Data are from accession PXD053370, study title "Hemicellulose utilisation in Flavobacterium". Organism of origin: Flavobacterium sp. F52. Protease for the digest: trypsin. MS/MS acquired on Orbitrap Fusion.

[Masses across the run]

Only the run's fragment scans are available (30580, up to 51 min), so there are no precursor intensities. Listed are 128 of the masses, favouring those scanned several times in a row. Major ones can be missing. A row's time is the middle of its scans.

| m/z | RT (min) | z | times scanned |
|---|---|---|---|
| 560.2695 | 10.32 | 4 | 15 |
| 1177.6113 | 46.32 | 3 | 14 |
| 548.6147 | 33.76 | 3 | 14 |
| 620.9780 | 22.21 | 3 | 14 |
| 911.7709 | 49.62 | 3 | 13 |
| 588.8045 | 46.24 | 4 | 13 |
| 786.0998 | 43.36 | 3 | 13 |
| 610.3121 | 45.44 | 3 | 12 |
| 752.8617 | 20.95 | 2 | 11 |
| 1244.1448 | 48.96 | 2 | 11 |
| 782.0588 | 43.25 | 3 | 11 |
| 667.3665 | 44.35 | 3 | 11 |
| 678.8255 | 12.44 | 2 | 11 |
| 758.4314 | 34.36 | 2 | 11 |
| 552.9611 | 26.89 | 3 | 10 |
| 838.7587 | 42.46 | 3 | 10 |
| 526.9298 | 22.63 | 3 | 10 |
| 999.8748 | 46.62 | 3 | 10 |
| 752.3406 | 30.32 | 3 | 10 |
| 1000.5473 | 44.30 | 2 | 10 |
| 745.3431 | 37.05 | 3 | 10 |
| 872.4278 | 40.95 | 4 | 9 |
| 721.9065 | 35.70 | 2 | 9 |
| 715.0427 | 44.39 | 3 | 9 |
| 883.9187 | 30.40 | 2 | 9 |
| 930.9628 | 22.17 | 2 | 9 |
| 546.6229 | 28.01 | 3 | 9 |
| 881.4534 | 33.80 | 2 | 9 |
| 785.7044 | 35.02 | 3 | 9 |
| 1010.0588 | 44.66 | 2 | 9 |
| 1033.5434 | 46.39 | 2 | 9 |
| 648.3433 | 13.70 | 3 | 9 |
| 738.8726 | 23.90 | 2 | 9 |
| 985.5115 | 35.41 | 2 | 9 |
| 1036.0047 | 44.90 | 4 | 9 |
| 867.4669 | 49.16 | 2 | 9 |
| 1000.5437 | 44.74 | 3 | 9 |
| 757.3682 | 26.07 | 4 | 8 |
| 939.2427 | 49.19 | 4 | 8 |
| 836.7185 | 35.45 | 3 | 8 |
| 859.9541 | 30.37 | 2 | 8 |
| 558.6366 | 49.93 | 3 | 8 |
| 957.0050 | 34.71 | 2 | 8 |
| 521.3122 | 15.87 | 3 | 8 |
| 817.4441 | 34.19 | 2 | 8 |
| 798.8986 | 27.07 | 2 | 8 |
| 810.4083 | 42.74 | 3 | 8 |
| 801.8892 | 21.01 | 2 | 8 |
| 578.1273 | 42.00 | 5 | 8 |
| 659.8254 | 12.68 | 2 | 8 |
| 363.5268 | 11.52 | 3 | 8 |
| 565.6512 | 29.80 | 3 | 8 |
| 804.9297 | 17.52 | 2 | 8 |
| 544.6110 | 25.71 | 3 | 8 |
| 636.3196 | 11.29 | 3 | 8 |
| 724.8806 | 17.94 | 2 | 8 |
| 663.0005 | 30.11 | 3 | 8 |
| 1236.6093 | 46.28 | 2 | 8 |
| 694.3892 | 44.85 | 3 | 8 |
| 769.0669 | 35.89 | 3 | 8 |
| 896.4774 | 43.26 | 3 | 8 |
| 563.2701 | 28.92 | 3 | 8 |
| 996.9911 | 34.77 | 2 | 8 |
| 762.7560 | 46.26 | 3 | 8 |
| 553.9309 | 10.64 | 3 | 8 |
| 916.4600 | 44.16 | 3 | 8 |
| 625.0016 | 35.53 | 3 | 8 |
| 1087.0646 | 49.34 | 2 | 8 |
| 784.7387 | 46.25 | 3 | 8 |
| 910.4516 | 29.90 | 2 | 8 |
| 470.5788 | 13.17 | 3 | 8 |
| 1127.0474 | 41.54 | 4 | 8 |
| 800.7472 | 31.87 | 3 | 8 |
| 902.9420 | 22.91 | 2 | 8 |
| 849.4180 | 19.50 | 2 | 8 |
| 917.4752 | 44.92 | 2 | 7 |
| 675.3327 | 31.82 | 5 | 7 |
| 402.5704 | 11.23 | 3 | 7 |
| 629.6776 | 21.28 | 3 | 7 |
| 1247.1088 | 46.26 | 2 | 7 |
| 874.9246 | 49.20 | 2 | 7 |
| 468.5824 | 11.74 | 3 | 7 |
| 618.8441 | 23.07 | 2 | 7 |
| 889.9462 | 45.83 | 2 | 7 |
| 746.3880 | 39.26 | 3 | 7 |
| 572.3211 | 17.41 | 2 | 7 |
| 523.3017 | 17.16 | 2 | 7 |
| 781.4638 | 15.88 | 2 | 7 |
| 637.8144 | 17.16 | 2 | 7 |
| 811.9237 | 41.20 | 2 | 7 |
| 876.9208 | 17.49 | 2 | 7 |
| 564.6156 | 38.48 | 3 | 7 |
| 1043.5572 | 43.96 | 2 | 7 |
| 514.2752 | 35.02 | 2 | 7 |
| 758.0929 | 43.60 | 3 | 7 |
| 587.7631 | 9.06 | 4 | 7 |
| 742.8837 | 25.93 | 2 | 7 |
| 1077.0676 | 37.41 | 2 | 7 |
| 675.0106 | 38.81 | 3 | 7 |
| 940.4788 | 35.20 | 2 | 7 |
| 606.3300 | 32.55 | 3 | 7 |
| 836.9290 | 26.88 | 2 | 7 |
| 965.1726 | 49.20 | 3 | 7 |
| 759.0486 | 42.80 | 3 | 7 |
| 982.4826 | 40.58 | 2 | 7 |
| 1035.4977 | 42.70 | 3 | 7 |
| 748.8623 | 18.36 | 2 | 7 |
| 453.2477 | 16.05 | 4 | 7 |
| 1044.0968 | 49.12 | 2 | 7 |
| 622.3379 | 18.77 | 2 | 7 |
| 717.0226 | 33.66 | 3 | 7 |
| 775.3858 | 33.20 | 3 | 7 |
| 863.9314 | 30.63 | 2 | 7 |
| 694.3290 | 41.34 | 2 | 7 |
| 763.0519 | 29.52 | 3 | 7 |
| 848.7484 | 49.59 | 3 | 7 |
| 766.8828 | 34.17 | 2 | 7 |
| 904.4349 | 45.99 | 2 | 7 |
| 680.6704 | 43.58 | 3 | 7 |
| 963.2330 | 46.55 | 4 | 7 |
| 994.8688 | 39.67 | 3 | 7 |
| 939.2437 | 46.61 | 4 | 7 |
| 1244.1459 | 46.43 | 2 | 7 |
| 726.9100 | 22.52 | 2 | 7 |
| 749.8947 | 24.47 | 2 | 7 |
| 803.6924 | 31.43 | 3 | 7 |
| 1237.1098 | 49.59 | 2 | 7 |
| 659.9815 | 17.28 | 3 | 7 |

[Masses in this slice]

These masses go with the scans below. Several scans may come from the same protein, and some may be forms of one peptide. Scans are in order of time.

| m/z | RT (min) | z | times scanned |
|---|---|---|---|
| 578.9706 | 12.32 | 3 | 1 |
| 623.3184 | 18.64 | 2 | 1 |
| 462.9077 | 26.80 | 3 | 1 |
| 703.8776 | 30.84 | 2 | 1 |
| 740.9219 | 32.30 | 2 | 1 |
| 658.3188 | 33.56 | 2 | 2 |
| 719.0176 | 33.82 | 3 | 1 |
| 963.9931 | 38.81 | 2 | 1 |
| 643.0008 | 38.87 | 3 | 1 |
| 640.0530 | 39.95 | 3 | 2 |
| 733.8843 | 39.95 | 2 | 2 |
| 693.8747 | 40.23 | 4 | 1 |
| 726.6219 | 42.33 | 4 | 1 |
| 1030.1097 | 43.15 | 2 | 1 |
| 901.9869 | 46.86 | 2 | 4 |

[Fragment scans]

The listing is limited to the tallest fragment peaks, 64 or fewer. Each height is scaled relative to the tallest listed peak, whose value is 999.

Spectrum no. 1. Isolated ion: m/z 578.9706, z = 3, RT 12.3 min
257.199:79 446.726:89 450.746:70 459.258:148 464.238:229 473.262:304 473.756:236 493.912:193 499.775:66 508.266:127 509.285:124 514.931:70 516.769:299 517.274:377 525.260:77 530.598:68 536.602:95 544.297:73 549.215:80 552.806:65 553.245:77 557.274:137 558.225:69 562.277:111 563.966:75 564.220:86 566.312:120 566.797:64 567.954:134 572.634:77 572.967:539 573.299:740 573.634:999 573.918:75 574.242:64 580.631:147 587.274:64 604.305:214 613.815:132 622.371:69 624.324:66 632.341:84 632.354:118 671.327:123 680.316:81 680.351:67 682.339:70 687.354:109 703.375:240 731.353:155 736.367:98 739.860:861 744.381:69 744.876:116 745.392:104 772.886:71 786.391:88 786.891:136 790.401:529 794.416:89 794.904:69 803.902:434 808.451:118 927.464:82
What it could be:
#1 KKHDLWHSVNQNTK | near certain, 99%
Ion assignments:
m/z 257.20: b2+
m/z 464.24: y8++
m/z 473.26: b7++
m/z 508.27: b8-NH3++
m/z 509.29: b4+
m/z 516.77: b8++
m/z 517.27: b8++ isotope
m/z 557.27: y9++
m/z 566.31: b9++
m/z 572.97: p-H2O+++
m/z 573.30: p-NH3+++
m/z 573.63: p-NH3+++ isotope
m/z 587.27: y5-NH3+
m/z 604.31: y5+
m/z 613.82: y10++
m/z 622.37: b5+
m/z 671.33: y11++
m/z 687.35: b11++
m/z 703.38: y6+
m/z 731.35: y12-NH3++
m/z 739.86: y12++
m/z 744.38: b12++
m/z 744.88: b12++ isotope
m/z 786.39: b13-NH3++
m/z 786.89: b13-NH3++ isotope
m/z 790.40: y7+
m/z 794.90: b13++
m/z 803.90: y13++
m/z 808.45: b6+
m/z 927.46: y8+

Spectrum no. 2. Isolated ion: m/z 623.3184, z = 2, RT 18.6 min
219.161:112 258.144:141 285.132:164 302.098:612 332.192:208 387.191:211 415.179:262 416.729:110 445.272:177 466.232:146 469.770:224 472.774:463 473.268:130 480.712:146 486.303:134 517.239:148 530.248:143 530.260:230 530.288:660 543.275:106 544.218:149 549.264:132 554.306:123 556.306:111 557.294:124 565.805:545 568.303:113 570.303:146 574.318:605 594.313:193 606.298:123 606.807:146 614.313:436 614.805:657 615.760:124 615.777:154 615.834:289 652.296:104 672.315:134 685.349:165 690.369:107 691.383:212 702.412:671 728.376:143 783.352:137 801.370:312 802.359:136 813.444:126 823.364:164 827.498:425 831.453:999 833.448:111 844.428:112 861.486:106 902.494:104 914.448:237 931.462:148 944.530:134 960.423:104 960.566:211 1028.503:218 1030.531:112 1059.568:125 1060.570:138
What it could be:
#1 DADIEKEINAK | near certain, 99%
Ion assignments:
m/z 258.14: EK internal
m/z 302.10: b3+
m/z 332.19: y3+
m/z 415.18: b4+
m/z 445.27: y4+
m/z 472.77: y8++
m/z 530.29: y9++
m/z 544.22: b5+
m/z 556.31: y5-H2O+
m/z 557.29: y5-NH3+
m/z 565.81: y10++
m/z 574.32: y5+
m/z 614.31: p-H2O++
m/z 614.81: p-NH3++
m/z 672.32: b6+
m/z 702.41: y6+
m/z 783.35: b7-H2O+
m/z 801.37: b7+
m/z 813.44: y7-H2O+
m/z 831.45: y7+
m/z 914.45: b8+
m/z 944.53: y8+
m/z 1028.50: b9+
m/z 1059.57: y9+
m/z 1060.57: y9+ isotope

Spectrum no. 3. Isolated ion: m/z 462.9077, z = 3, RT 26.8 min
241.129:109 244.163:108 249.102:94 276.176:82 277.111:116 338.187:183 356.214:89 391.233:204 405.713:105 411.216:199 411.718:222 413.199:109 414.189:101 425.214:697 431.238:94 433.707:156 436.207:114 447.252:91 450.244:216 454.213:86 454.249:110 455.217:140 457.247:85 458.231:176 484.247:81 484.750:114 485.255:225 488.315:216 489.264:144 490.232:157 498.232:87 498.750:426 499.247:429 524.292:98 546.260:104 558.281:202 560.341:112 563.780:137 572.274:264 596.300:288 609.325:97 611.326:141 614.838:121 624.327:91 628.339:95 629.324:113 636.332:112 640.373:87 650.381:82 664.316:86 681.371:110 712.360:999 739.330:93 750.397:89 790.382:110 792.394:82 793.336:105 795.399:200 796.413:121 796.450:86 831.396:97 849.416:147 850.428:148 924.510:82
What it could be:
#1 TRPELDHFFPK | near certain, 99%
Ion assignments:
m/z 241.13: b2-NH3+
m/z 244.16: y2+
m/z 338.19: y5++
m/z 391.23: y3+
m/z 425.21: b7++
m/z 484.25: b4+
m/z 490.23: b8-NH3++
m/z 498.75: b8++
m/z 499.25: b8++ isotope
m/z 563.78: b9-NH3++
m/z 572.27: b9++
m/z 712.36: b6+
m/z 790.38: y6+
m/z 831.40: b7-H2O+
m/z 849.42: b7+

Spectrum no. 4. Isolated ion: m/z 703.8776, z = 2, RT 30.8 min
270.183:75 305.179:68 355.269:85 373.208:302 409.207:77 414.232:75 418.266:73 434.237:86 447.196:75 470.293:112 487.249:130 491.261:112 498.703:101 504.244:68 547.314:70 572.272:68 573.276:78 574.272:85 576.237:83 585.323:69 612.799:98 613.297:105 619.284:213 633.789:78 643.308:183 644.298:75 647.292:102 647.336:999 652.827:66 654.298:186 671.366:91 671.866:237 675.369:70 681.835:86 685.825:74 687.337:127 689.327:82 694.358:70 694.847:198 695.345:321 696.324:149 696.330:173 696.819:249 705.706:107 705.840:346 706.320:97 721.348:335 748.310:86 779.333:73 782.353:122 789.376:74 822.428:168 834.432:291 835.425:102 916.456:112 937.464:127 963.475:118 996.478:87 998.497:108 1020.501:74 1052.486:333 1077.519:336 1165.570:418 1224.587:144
What it could be:
#1 IKIDDFQEITGK | near certain, 99%
Ion assignments:
m/z 305.18: y3+
m/z 355.27: b3+
m/z 418.27: y4+
m/z 470.29: b4+
m/z 547.31: y5+
m/z 585.32: b5+
m/z 647.34: y11++
m/z 675.37: y6+
m/z 822.43: y7+
m/z 937.46: y8+
m/z 1052.49: y9+
m/z 1165.57: y10+

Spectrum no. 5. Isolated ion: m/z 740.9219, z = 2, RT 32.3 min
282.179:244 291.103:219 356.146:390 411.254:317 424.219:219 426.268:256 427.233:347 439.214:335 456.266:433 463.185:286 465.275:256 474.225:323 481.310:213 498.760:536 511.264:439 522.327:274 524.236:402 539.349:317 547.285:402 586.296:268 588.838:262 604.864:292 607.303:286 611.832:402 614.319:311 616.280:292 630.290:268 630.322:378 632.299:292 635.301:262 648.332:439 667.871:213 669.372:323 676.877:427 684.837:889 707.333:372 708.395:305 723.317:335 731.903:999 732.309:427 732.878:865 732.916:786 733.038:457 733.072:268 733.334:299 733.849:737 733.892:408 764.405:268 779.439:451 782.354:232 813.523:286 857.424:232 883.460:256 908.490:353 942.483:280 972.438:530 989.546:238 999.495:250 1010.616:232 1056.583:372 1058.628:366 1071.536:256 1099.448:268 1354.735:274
What it could be:
#1 KPVTLYLNIYEK | near certain, 99%
Ion assignments:
m/z 426.27: b4+
m/z 439.21: y3+
m/z 456.27: b8-H2O++
m/z 465.28: b8++
m/z 522.33: b5-NH3+
m/z 539.35: b5+
m/z 648.33: y5-H2O+
m/z 667.87: b11++
m/z 676.88: y11++
m/z 779.44: y6+
m/z 942.48: y7+

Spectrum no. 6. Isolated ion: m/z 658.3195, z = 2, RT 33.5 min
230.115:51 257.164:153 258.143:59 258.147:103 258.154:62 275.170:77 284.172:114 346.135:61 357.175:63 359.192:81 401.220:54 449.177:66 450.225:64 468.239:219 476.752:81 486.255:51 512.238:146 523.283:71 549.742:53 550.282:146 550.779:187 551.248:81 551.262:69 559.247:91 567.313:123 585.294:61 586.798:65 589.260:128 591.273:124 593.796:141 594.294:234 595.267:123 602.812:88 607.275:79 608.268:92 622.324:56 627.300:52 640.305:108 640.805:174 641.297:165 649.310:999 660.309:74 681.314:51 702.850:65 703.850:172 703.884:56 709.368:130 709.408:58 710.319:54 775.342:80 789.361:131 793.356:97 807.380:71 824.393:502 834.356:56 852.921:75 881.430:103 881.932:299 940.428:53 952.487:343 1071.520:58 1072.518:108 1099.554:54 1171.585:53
What it could be:
#1 ESFKDWFTQK | near certain, 99%
Ion assignments:
m/z 230.12: TQ internal
m/z 258.14: y2-NH3+
m/z 275.17: y2+
m/z 346.14: b3-H2O+
m/z 359.19: y3-NH3+
m/z 468.24: y7-NH3++
m/z 476.75: y7++
m/z 512.24: b8-H2O++
m/z 523.28: y4+
m/z 550.28: y8++
m/z 550.78: y8++ isotope
m/z 585.29: y9-NH3++
m/z 589.26: b5-H2O+
m/z 593.80: y9++
m/z 607.28: b5+
m/z 649.31: p-H2O++
m/z 709.37: y5+
m/z 775.34: b6-H2O+
m/z 793.36: b6+
m/z 807.38: y6-NH3+
m/z 824.39: y6+
m/z 940.43: b7+
m/z 952.49: y7+
m/z 1099.55: y8+

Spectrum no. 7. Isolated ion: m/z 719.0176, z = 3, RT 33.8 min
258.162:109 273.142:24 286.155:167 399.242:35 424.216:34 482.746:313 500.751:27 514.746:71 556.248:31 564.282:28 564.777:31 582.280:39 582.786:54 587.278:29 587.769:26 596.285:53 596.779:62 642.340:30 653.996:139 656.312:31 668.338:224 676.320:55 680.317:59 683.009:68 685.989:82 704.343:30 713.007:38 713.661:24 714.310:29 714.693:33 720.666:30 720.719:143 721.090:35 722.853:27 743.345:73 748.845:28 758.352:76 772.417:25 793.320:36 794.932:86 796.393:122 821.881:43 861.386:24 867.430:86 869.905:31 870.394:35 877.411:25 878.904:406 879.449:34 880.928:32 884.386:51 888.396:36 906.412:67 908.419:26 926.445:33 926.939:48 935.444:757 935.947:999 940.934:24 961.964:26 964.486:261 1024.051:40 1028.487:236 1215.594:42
What it could be:
#1 VWINQYHSYPAGAPFGGYK | near certain, 99%
Ion assignments:
m/z 258.16: a2+
m/z 286.16: b2+
m/z 399.24: b3+
m/z 424.22: y4+
m/z 482.75: y10++
m/z 514.75: b8++
m/z 564.28: y11++
m/z 587.28: b9-H2O++
m/z 587.77: b9-NH3++
m/z 596.29: b9++
m/z 668.34: y6+
m/z 676.32: y13++
m/z 680.32: b11++
m/z 685.99: y18+++
m/z 713.01: p-H2O+++
m/z 748.85: y14-H2O++
m/z 796.39: y8+
m/z 821.88: y15++
m/z 867.43: y9+
m/z 869.91: y16-H2O++
m/z 870.39: y16-NH3++
m/z 878.90: y16++
m/z 926.45: y17-H2O++
m/z 926.94: y17-NH3++
m/z 935.44: y17++
m/z 935.95: y17++ isotope
m/z 964.49: y10+
m/z 1028.49: b8+

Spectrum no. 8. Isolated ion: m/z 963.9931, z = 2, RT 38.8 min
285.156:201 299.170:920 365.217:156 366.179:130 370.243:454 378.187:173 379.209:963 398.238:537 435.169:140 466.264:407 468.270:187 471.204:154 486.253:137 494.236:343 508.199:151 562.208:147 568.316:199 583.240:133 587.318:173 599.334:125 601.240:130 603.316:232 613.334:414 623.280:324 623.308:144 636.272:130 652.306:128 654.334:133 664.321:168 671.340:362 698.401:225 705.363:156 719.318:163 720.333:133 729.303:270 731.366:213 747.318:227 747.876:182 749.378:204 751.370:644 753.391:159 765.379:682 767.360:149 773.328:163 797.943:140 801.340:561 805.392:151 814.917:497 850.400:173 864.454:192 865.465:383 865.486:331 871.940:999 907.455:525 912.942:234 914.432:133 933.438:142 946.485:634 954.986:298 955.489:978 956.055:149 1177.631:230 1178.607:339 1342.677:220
What it could be:
#1 LANVSTYSNLLKEDFGR | near certain, 99%
Ion assignments:
m/z 285.16: ANV internal
m/z 299.17: b3+
m/z 370.24: a4+
m/z 379.21: y3+
m/z 398.24: b4+
m/z 486.25: LKED internal
m/z 494.24: y4+
m/z 623.28: y5+
m/z 671.34: y11++
m/z 731.37: b7-H2O+
m/z 749.38: b7+
m/z 751.37: y6+
m/z 765.38: y13++
m/z 814.92: y14++
m/z 864.45: y7+
m/z 871.94: y15++
m/z 907.46: y16++
m/z 954.99: p-H2O++
m/z 955.49: p-NH3++
m/z 1178.61: y10+

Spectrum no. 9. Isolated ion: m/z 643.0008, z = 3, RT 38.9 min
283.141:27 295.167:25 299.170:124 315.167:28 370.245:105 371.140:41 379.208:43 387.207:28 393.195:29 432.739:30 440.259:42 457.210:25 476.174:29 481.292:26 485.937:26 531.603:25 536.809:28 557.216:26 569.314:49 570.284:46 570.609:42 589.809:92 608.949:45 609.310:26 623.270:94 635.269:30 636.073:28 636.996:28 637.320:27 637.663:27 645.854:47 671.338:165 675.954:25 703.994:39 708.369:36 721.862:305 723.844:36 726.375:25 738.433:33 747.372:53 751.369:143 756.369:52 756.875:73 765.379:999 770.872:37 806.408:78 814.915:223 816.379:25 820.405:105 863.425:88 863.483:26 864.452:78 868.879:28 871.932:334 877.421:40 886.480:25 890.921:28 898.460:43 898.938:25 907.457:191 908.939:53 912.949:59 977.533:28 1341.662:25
The same neutral mass as scan 8, at another charge and at about the same time. Recurring here: scan 8's y5+, y6+, y7+, y11++, y13++, y14++, y15++ and y16++.
What it could be:
#1 LANVSTYSNLLKEDFGR | near certain, 99%
Ion assignments:
m/z 299.17: b3+
m/z 315.17: SNL internal
m/z 379.21: y3+
m/z 589.81: y10++
m/z 623.27: y5+
m/z 637.00: p-H2O+++
m/z 637.32: p-NH3+++
m/z 671.34: y11++
m/z 708.37: b13-H2O++
m/z 721.86: y12++
m/z 751.37: y6+
m/z 756.37: y13-H2O++
m/z 756.88: y13-NH3++
m/z 765.38: y13++
m/z 806.41: y14-NH3++
m/z 814.92: y14++
m/z 863.43: y15-NH3++
m/z 864.45: y7+
m/z 871.93: y15++
m/z 898.46: y16-H2O++
m/z 898.94: y16-NH3++
m/z 907.46: y16++
m/z 977.53: y8+
m/z 1341.66: y11+

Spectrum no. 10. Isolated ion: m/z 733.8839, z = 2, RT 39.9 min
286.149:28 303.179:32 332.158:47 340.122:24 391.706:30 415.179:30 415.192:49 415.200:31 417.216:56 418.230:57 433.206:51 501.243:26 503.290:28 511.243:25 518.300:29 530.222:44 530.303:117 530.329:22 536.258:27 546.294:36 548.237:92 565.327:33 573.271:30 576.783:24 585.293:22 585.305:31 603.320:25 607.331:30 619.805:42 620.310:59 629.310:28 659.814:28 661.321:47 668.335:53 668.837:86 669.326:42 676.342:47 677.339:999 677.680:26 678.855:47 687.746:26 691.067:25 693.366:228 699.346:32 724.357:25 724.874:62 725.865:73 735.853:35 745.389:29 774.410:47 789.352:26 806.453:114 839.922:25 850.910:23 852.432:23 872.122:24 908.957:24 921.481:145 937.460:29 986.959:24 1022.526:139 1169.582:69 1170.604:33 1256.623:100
What it could be:
#1 IPSFTDLYLNQR | near certain, 99%
Ion assignments:
m/z 286.15: y2-NH3+
m/z 303.18: y2+
m/z 332.16: PSF internal
m/z 417.22: y3+
m/z 433.21: PSFT internal
m/z 518.30: a5+
m/z 530.30: y4+
m/z 546.29: b5+
m/z 548.24: PSFTD internal
m/z 576.78: y9-NH3++
m/z 585.31: y9++
m/z 619.81: y10-H2O++
m/z 620.31: y10-NH3++
m/z 661.32: b6+
m/z 668.34: y11-H2O++
m/z 668.84: y11-NH3++
m/z 676.34: y5-NH3+
m/z 677.34: y11++
m/z 693.37: y5+
m/z 724.87: p-H2O++
m/z 774.41: b7+
m/z 806.45: y6+
m/z 921.48: y7+
m/z 937.46: b8+
m/z 1022.53: y8+
m/z 1169.58: y9+
m/z 1256.62: y10+

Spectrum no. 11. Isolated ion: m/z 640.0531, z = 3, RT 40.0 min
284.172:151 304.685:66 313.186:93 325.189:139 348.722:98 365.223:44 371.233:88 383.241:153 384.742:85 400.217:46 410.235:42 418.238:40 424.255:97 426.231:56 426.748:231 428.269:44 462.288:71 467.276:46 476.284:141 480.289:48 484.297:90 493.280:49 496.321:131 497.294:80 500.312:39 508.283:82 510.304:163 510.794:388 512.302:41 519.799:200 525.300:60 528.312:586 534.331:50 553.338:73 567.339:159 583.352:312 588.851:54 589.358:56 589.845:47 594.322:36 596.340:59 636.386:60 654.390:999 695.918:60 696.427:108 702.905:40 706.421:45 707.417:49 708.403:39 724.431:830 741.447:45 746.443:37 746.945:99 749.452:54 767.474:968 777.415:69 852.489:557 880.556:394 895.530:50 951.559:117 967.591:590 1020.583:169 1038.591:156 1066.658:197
What it could be:
#1 KQGLTPVQVSILASIVHK | near certain, 99%
Ion assignments:
m/z 284.17: y2+
m/z 313.19: b6++
m/z 383.24: y3+
m/z 400.22: QGLT internal
m/z 410.24: b4-NH3+
m/z 418.24: b8-NH3++
m/z 424.26: PVQV internal
m/z 426.23: TPVQ internal
m/z 426.75: b8++
m/z 467.28: b9-H2O++
m/z 476.28: b9++
m/z 484.30: y9++
m/z 496.32: y4+
m/z 510.30: b5-H2O+
m/z 510.79: b10-H2O++
m/z 519.80: b10++
m/z 528.31: b5+
m/z 567.34: b11-H2O++
m/z 583.35: y5+
m/z 588.85: y11-H2O++
m/z 589.36: y11-H2O++ isotope
m/z 636.39: y6-H2O+
m/z 654.39: y6+
m/z 695.92: y13++
m/z 702.91: b14-H2O++
m/z 706.42: b7-H2O+
m/z 724.43: b7+
m/z 746.44: y14++
m/z 767.47: y7+
m/z 852.49: b8+
m/z 880.56: y8+
m/z 895.53: y17++
m/z 951.56: b9+
m/z 967.59: y9+
m/z 1020.58: b10-H2O+
m/z 1038.59: b10+
m/z 1066.66: y10+

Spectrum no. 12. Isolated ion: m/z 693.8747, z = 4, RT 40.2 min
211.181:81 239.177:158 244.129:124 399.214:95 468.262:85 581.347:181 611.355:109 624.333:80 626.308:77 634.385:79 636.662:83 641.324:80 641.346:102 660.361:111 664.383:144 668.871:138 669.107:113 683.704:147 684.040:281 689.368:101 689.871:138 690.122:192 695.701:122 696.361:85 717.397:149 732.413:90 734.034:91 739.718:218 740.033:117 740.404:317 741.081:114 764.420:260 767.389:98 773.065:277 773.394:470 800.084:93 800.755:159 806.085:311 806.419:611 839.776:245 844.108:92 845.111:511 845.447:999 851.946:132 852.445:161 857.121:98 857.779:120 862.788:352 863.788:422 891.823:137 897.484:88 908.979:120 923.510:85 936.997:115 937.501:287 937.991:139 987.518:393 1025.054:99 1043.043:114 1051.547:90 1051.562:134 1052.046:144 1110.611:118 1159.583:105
What it could be:
#1 SVGIVTNQTGIMEDKTHLVDFLVQK | very likely, 90%
Ion assignments:
m/z 244.13: b3+
m/z 634.39: y5+
m/z 664.38: y11++
m/z 689.37: p-H2O++++
m/z 773.07: y20+++
m/z 773.39: y20+++ isotope
m/z 806.09: y21+++
m/z 806.42: y21+++ isotope
m/z 851.95: y14++
m/z 852.45: y14++ isotope
m/z 862.79: y23+++
m/z 937.00: y16++
m/z 987.52: y17++
m/z 1043.04: y18-NH3++
m/z 1051.55: y18++
m/z 1052.05: y18++ isotope

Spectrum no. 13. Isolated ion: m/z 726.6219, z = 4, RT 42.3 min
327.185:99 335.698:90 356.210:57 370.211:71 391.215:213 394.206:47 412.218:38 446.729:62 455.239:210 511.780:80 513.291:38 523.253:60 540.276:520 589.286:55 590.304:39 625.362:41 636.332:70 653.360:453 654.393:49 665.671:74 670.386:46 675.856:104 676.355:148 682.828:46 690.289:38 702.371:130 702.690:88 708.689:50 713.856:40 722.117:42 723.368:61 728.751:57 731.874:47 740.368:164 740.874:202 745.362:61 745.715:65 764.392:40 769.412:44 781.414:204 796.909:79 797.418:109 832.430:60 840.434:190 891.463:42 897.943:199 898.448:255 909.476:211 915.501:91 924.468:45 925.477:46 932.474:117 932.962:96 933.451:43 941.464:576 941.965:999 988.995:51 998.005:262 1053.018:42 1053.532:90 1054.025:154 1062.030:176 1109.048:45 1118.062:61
What it could be:
#1 PNSLQLQQLSDSLEGTLFYDELHKK | near certain, 99%
Ion assignments:
m/z 394.21: b4-H2O+
m/z 412.22: b4+
m/z 523.25: b5-NH3+
m/z 540.28: b5+
m/z 625.36: a6+
m/z 636.33: b6-NH3+
m/z 653.36: b6+
m/z 654.39: y5+
m/z 665.67: y17+++
m/z 675.86: y11++
m/z 676.36: y11++ isotope
m/z 722.12: p-H2O++++
m/z 740.37: y12++
m/z 740.87: y12++ isotope
m/z 764.39: b7-NH3+
m/z 769.41: y6+
m/z 781.41: b7+
m/z 796.91: y13++
m/z 797.42: y13++ isotope
m/z 840.43: y14++
m/z 891.46: b8-H2O+
m/z 897.94: y15++
m/z 898.45: y15++ isotope
m/z 909.48: b8+
m/z 932.47: y7+
m/z 932.96: y16-NH3++
m/z 941.46: y16++
m/z 941.97: y16++ isotope
m/z 989.00: y17-H2O++
m/z 998.01: y17++
m/z 1053.02: y18-H2O++
m/z 1053.53: y18-NH3++
m/z 1054.03: y18-NH3++ isotope
m/z 1062.03: y18++

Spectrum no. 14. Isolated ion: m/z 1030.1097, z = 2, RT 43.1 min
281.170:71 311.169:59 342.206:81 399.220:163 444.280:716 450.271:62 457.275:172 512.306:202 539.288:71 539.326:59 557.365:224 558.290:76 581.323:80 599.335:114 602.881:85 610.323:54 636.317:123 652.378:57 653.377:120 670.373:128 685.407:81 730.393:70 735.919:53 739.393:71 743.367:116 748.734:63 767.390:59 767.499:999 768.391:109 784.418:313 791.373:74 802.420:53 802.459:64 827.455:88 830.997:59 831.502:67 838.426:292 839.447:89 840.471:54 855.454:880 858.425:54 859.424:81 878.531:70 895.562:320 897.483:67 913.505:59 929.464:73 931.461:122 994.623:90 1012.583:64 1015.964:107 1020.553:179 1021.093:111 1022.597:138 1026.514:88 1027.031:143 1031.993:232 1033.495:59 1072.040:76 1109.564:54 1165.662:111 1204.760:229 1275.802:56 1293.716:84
What it could be:
#1 GLVELSANAPLVQPILPLSK | near certain, 99%
Ion assignments:
m/z 399.22: b4+
m/z 444.28: y4+
m/z 512.31: b5+
m/z 557.37: y5+
m/z 581.32: b6-H2O+
m/z 599.34: b6+
m/z 602.88: y11++
m/z 670.37: b7+
m/z 767.39: b8-NH3+
m/z 767.50: y7+
m/z 784.42: b8+
m/z 827.46: a9+
m/z 831.00: y16++
m/z 831.50: y16++ isotope
m/z 838.43: b9-NH3+
m/z 855.45: b9+
m/z 878.53: y8-NH3+
m/z 895.56: y8+
m/z 994.62: y9+
m/z 1021.09: p-H2O++
m/z 1204.76: y11+
m/z 1275.80: y12+
Likely interfering peptide: APVTVANFITLAEGTNPNVK (2+), giving y4+ 457.28, y8+ 858.43, b9+ 913.51, y9+ 929.46

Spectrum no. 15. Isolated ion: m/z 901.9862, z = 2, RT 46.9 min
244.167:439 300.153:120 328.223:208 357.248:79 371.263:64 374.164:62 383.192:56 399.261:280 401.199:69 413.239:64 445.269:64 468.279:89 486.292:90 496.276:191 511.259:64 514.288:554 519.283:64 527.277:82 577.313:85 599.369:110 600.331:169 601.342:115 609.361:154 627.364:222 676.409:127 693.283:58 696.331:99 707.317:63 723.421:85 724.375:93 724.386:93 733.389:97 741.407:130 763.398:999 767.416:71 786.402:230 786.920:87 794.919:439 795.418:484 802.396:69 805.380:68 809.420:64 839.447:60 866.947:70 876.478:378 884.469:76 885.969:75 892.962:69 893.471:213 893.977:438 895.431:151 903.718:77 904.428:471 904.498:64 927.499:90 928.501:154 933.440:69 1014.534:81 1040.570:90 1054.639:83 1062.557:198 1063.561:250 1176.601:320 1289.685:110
What it could be:
#1 TILADLNWLYNELPK | near certain, 99%
Ion assignments:
m/z 244.17: y2+
m/z 300.15: LAD internal
m/z 328.22: b3+
m/z 357.25: y3+
m/z 371.26: a4+
m/z 399.26: b4+
m/z 413.24: ILAD internal
m/z 468.28: y4-H2O+
m/z 486.29: y4+
m/z 496.28: b5-H2O+
m/z 514.29: b5+
m/z 600.33: y5+
m/z 609.36: b6-H2O+
m/z 627.36: b6+
m/z 724.39: b7-NH3+
m/z 741.41: b7+
m/z 763.40: y6+
m/z 786.40: y13-NH3++
m/z 794.92: y13++
m/z 795.42: y13++ isotope
m/z 876.48: y7+
m/z 893.47: p-NH3++
m/z 893.98: p-NH3++ isotope
m/z 927.50: b8+
m/z 1040.57: b9+
m/z 1062.56: y8+
m/z 1063.56: y8+ isotope
m/z 1176.60: y9+
m/z 1289.69: y10+

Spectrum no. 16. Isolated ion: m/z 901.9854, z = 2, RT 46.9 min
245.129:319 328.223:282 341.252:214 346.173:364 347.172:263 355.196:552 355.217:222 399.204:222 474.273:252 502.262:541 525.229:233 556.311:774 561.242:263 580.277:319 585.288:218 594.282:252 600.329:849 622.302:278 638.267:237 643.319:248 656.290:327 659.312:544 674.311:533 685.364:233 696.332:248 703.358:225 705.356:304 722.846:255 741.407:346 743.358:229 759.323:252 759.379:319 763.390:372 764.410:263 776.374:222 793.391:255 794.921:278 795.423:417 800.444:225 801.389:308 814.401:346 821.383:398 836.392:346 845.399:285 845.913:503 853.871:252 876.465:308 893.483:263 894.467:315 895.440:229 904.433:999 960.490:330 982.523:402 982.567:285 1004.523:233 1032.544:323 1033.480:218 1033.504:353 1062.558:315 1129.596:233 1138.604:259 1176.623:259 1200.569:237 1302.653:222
The same precursor as scan 15 and at about the same time. Recurring here: scan 15's b3+, b7+, y5+, y6+, y8+, y9+ and y13++.
What it could be:
#1 TILADLNWLYNELPK | very likely, 90%
Ion assignments:
m/z 328.22: b3+
m/z 600.33: y5+
m/z 741.41: b7+
m/z 763.39: y6+
m/z 794.92: y13++
m/z 795.42: y13++ isotope
m/z 893.48: p-NH3++
m/z 1062.56: y8+
m/z 1176.62: y9+

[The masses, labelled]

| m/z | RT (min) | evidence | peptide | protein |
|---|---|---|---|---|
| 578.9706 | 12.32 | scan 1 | KKHDLWHSVNQNTK | - |
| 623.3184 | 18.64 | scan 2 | DADIEKEINAK | - |
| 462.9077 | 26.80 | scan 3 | TRPELDHFFPK | - |
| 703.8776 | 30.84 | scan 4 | IKIDDFQEITGK | - |
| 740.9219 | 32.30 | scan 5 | KPVTLYLNIYEK | - |
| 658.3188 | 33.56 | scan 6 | ESFKDWFTQK | - |
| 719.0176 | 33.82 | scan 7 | VWINQYHSYPAGAPFGGYK | acoD |
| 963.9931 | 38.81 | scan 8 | LANVSTYSNLLKEDFGR | - |
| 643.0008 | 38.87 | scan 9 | LANVSTYSNLLKEDFGR | - |
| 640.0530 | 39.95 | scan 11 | KQGLTPVQVSILASIVHK | - |
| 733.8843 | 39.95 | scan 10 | IPSFTDLYLNQR | - |
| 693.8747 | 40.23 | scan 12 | SVGIVTNQTGIMEDKTHLVDFLVQK | - |
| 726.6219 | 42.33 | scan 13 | PNSLQLQQLSDSLEGTLFYDELHKK | - |
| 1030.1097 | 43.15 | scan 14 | GLVELSANAPLVQPILPLSK | - |
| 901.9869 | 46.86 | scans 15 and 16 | TILADLNWLYNELPK | - |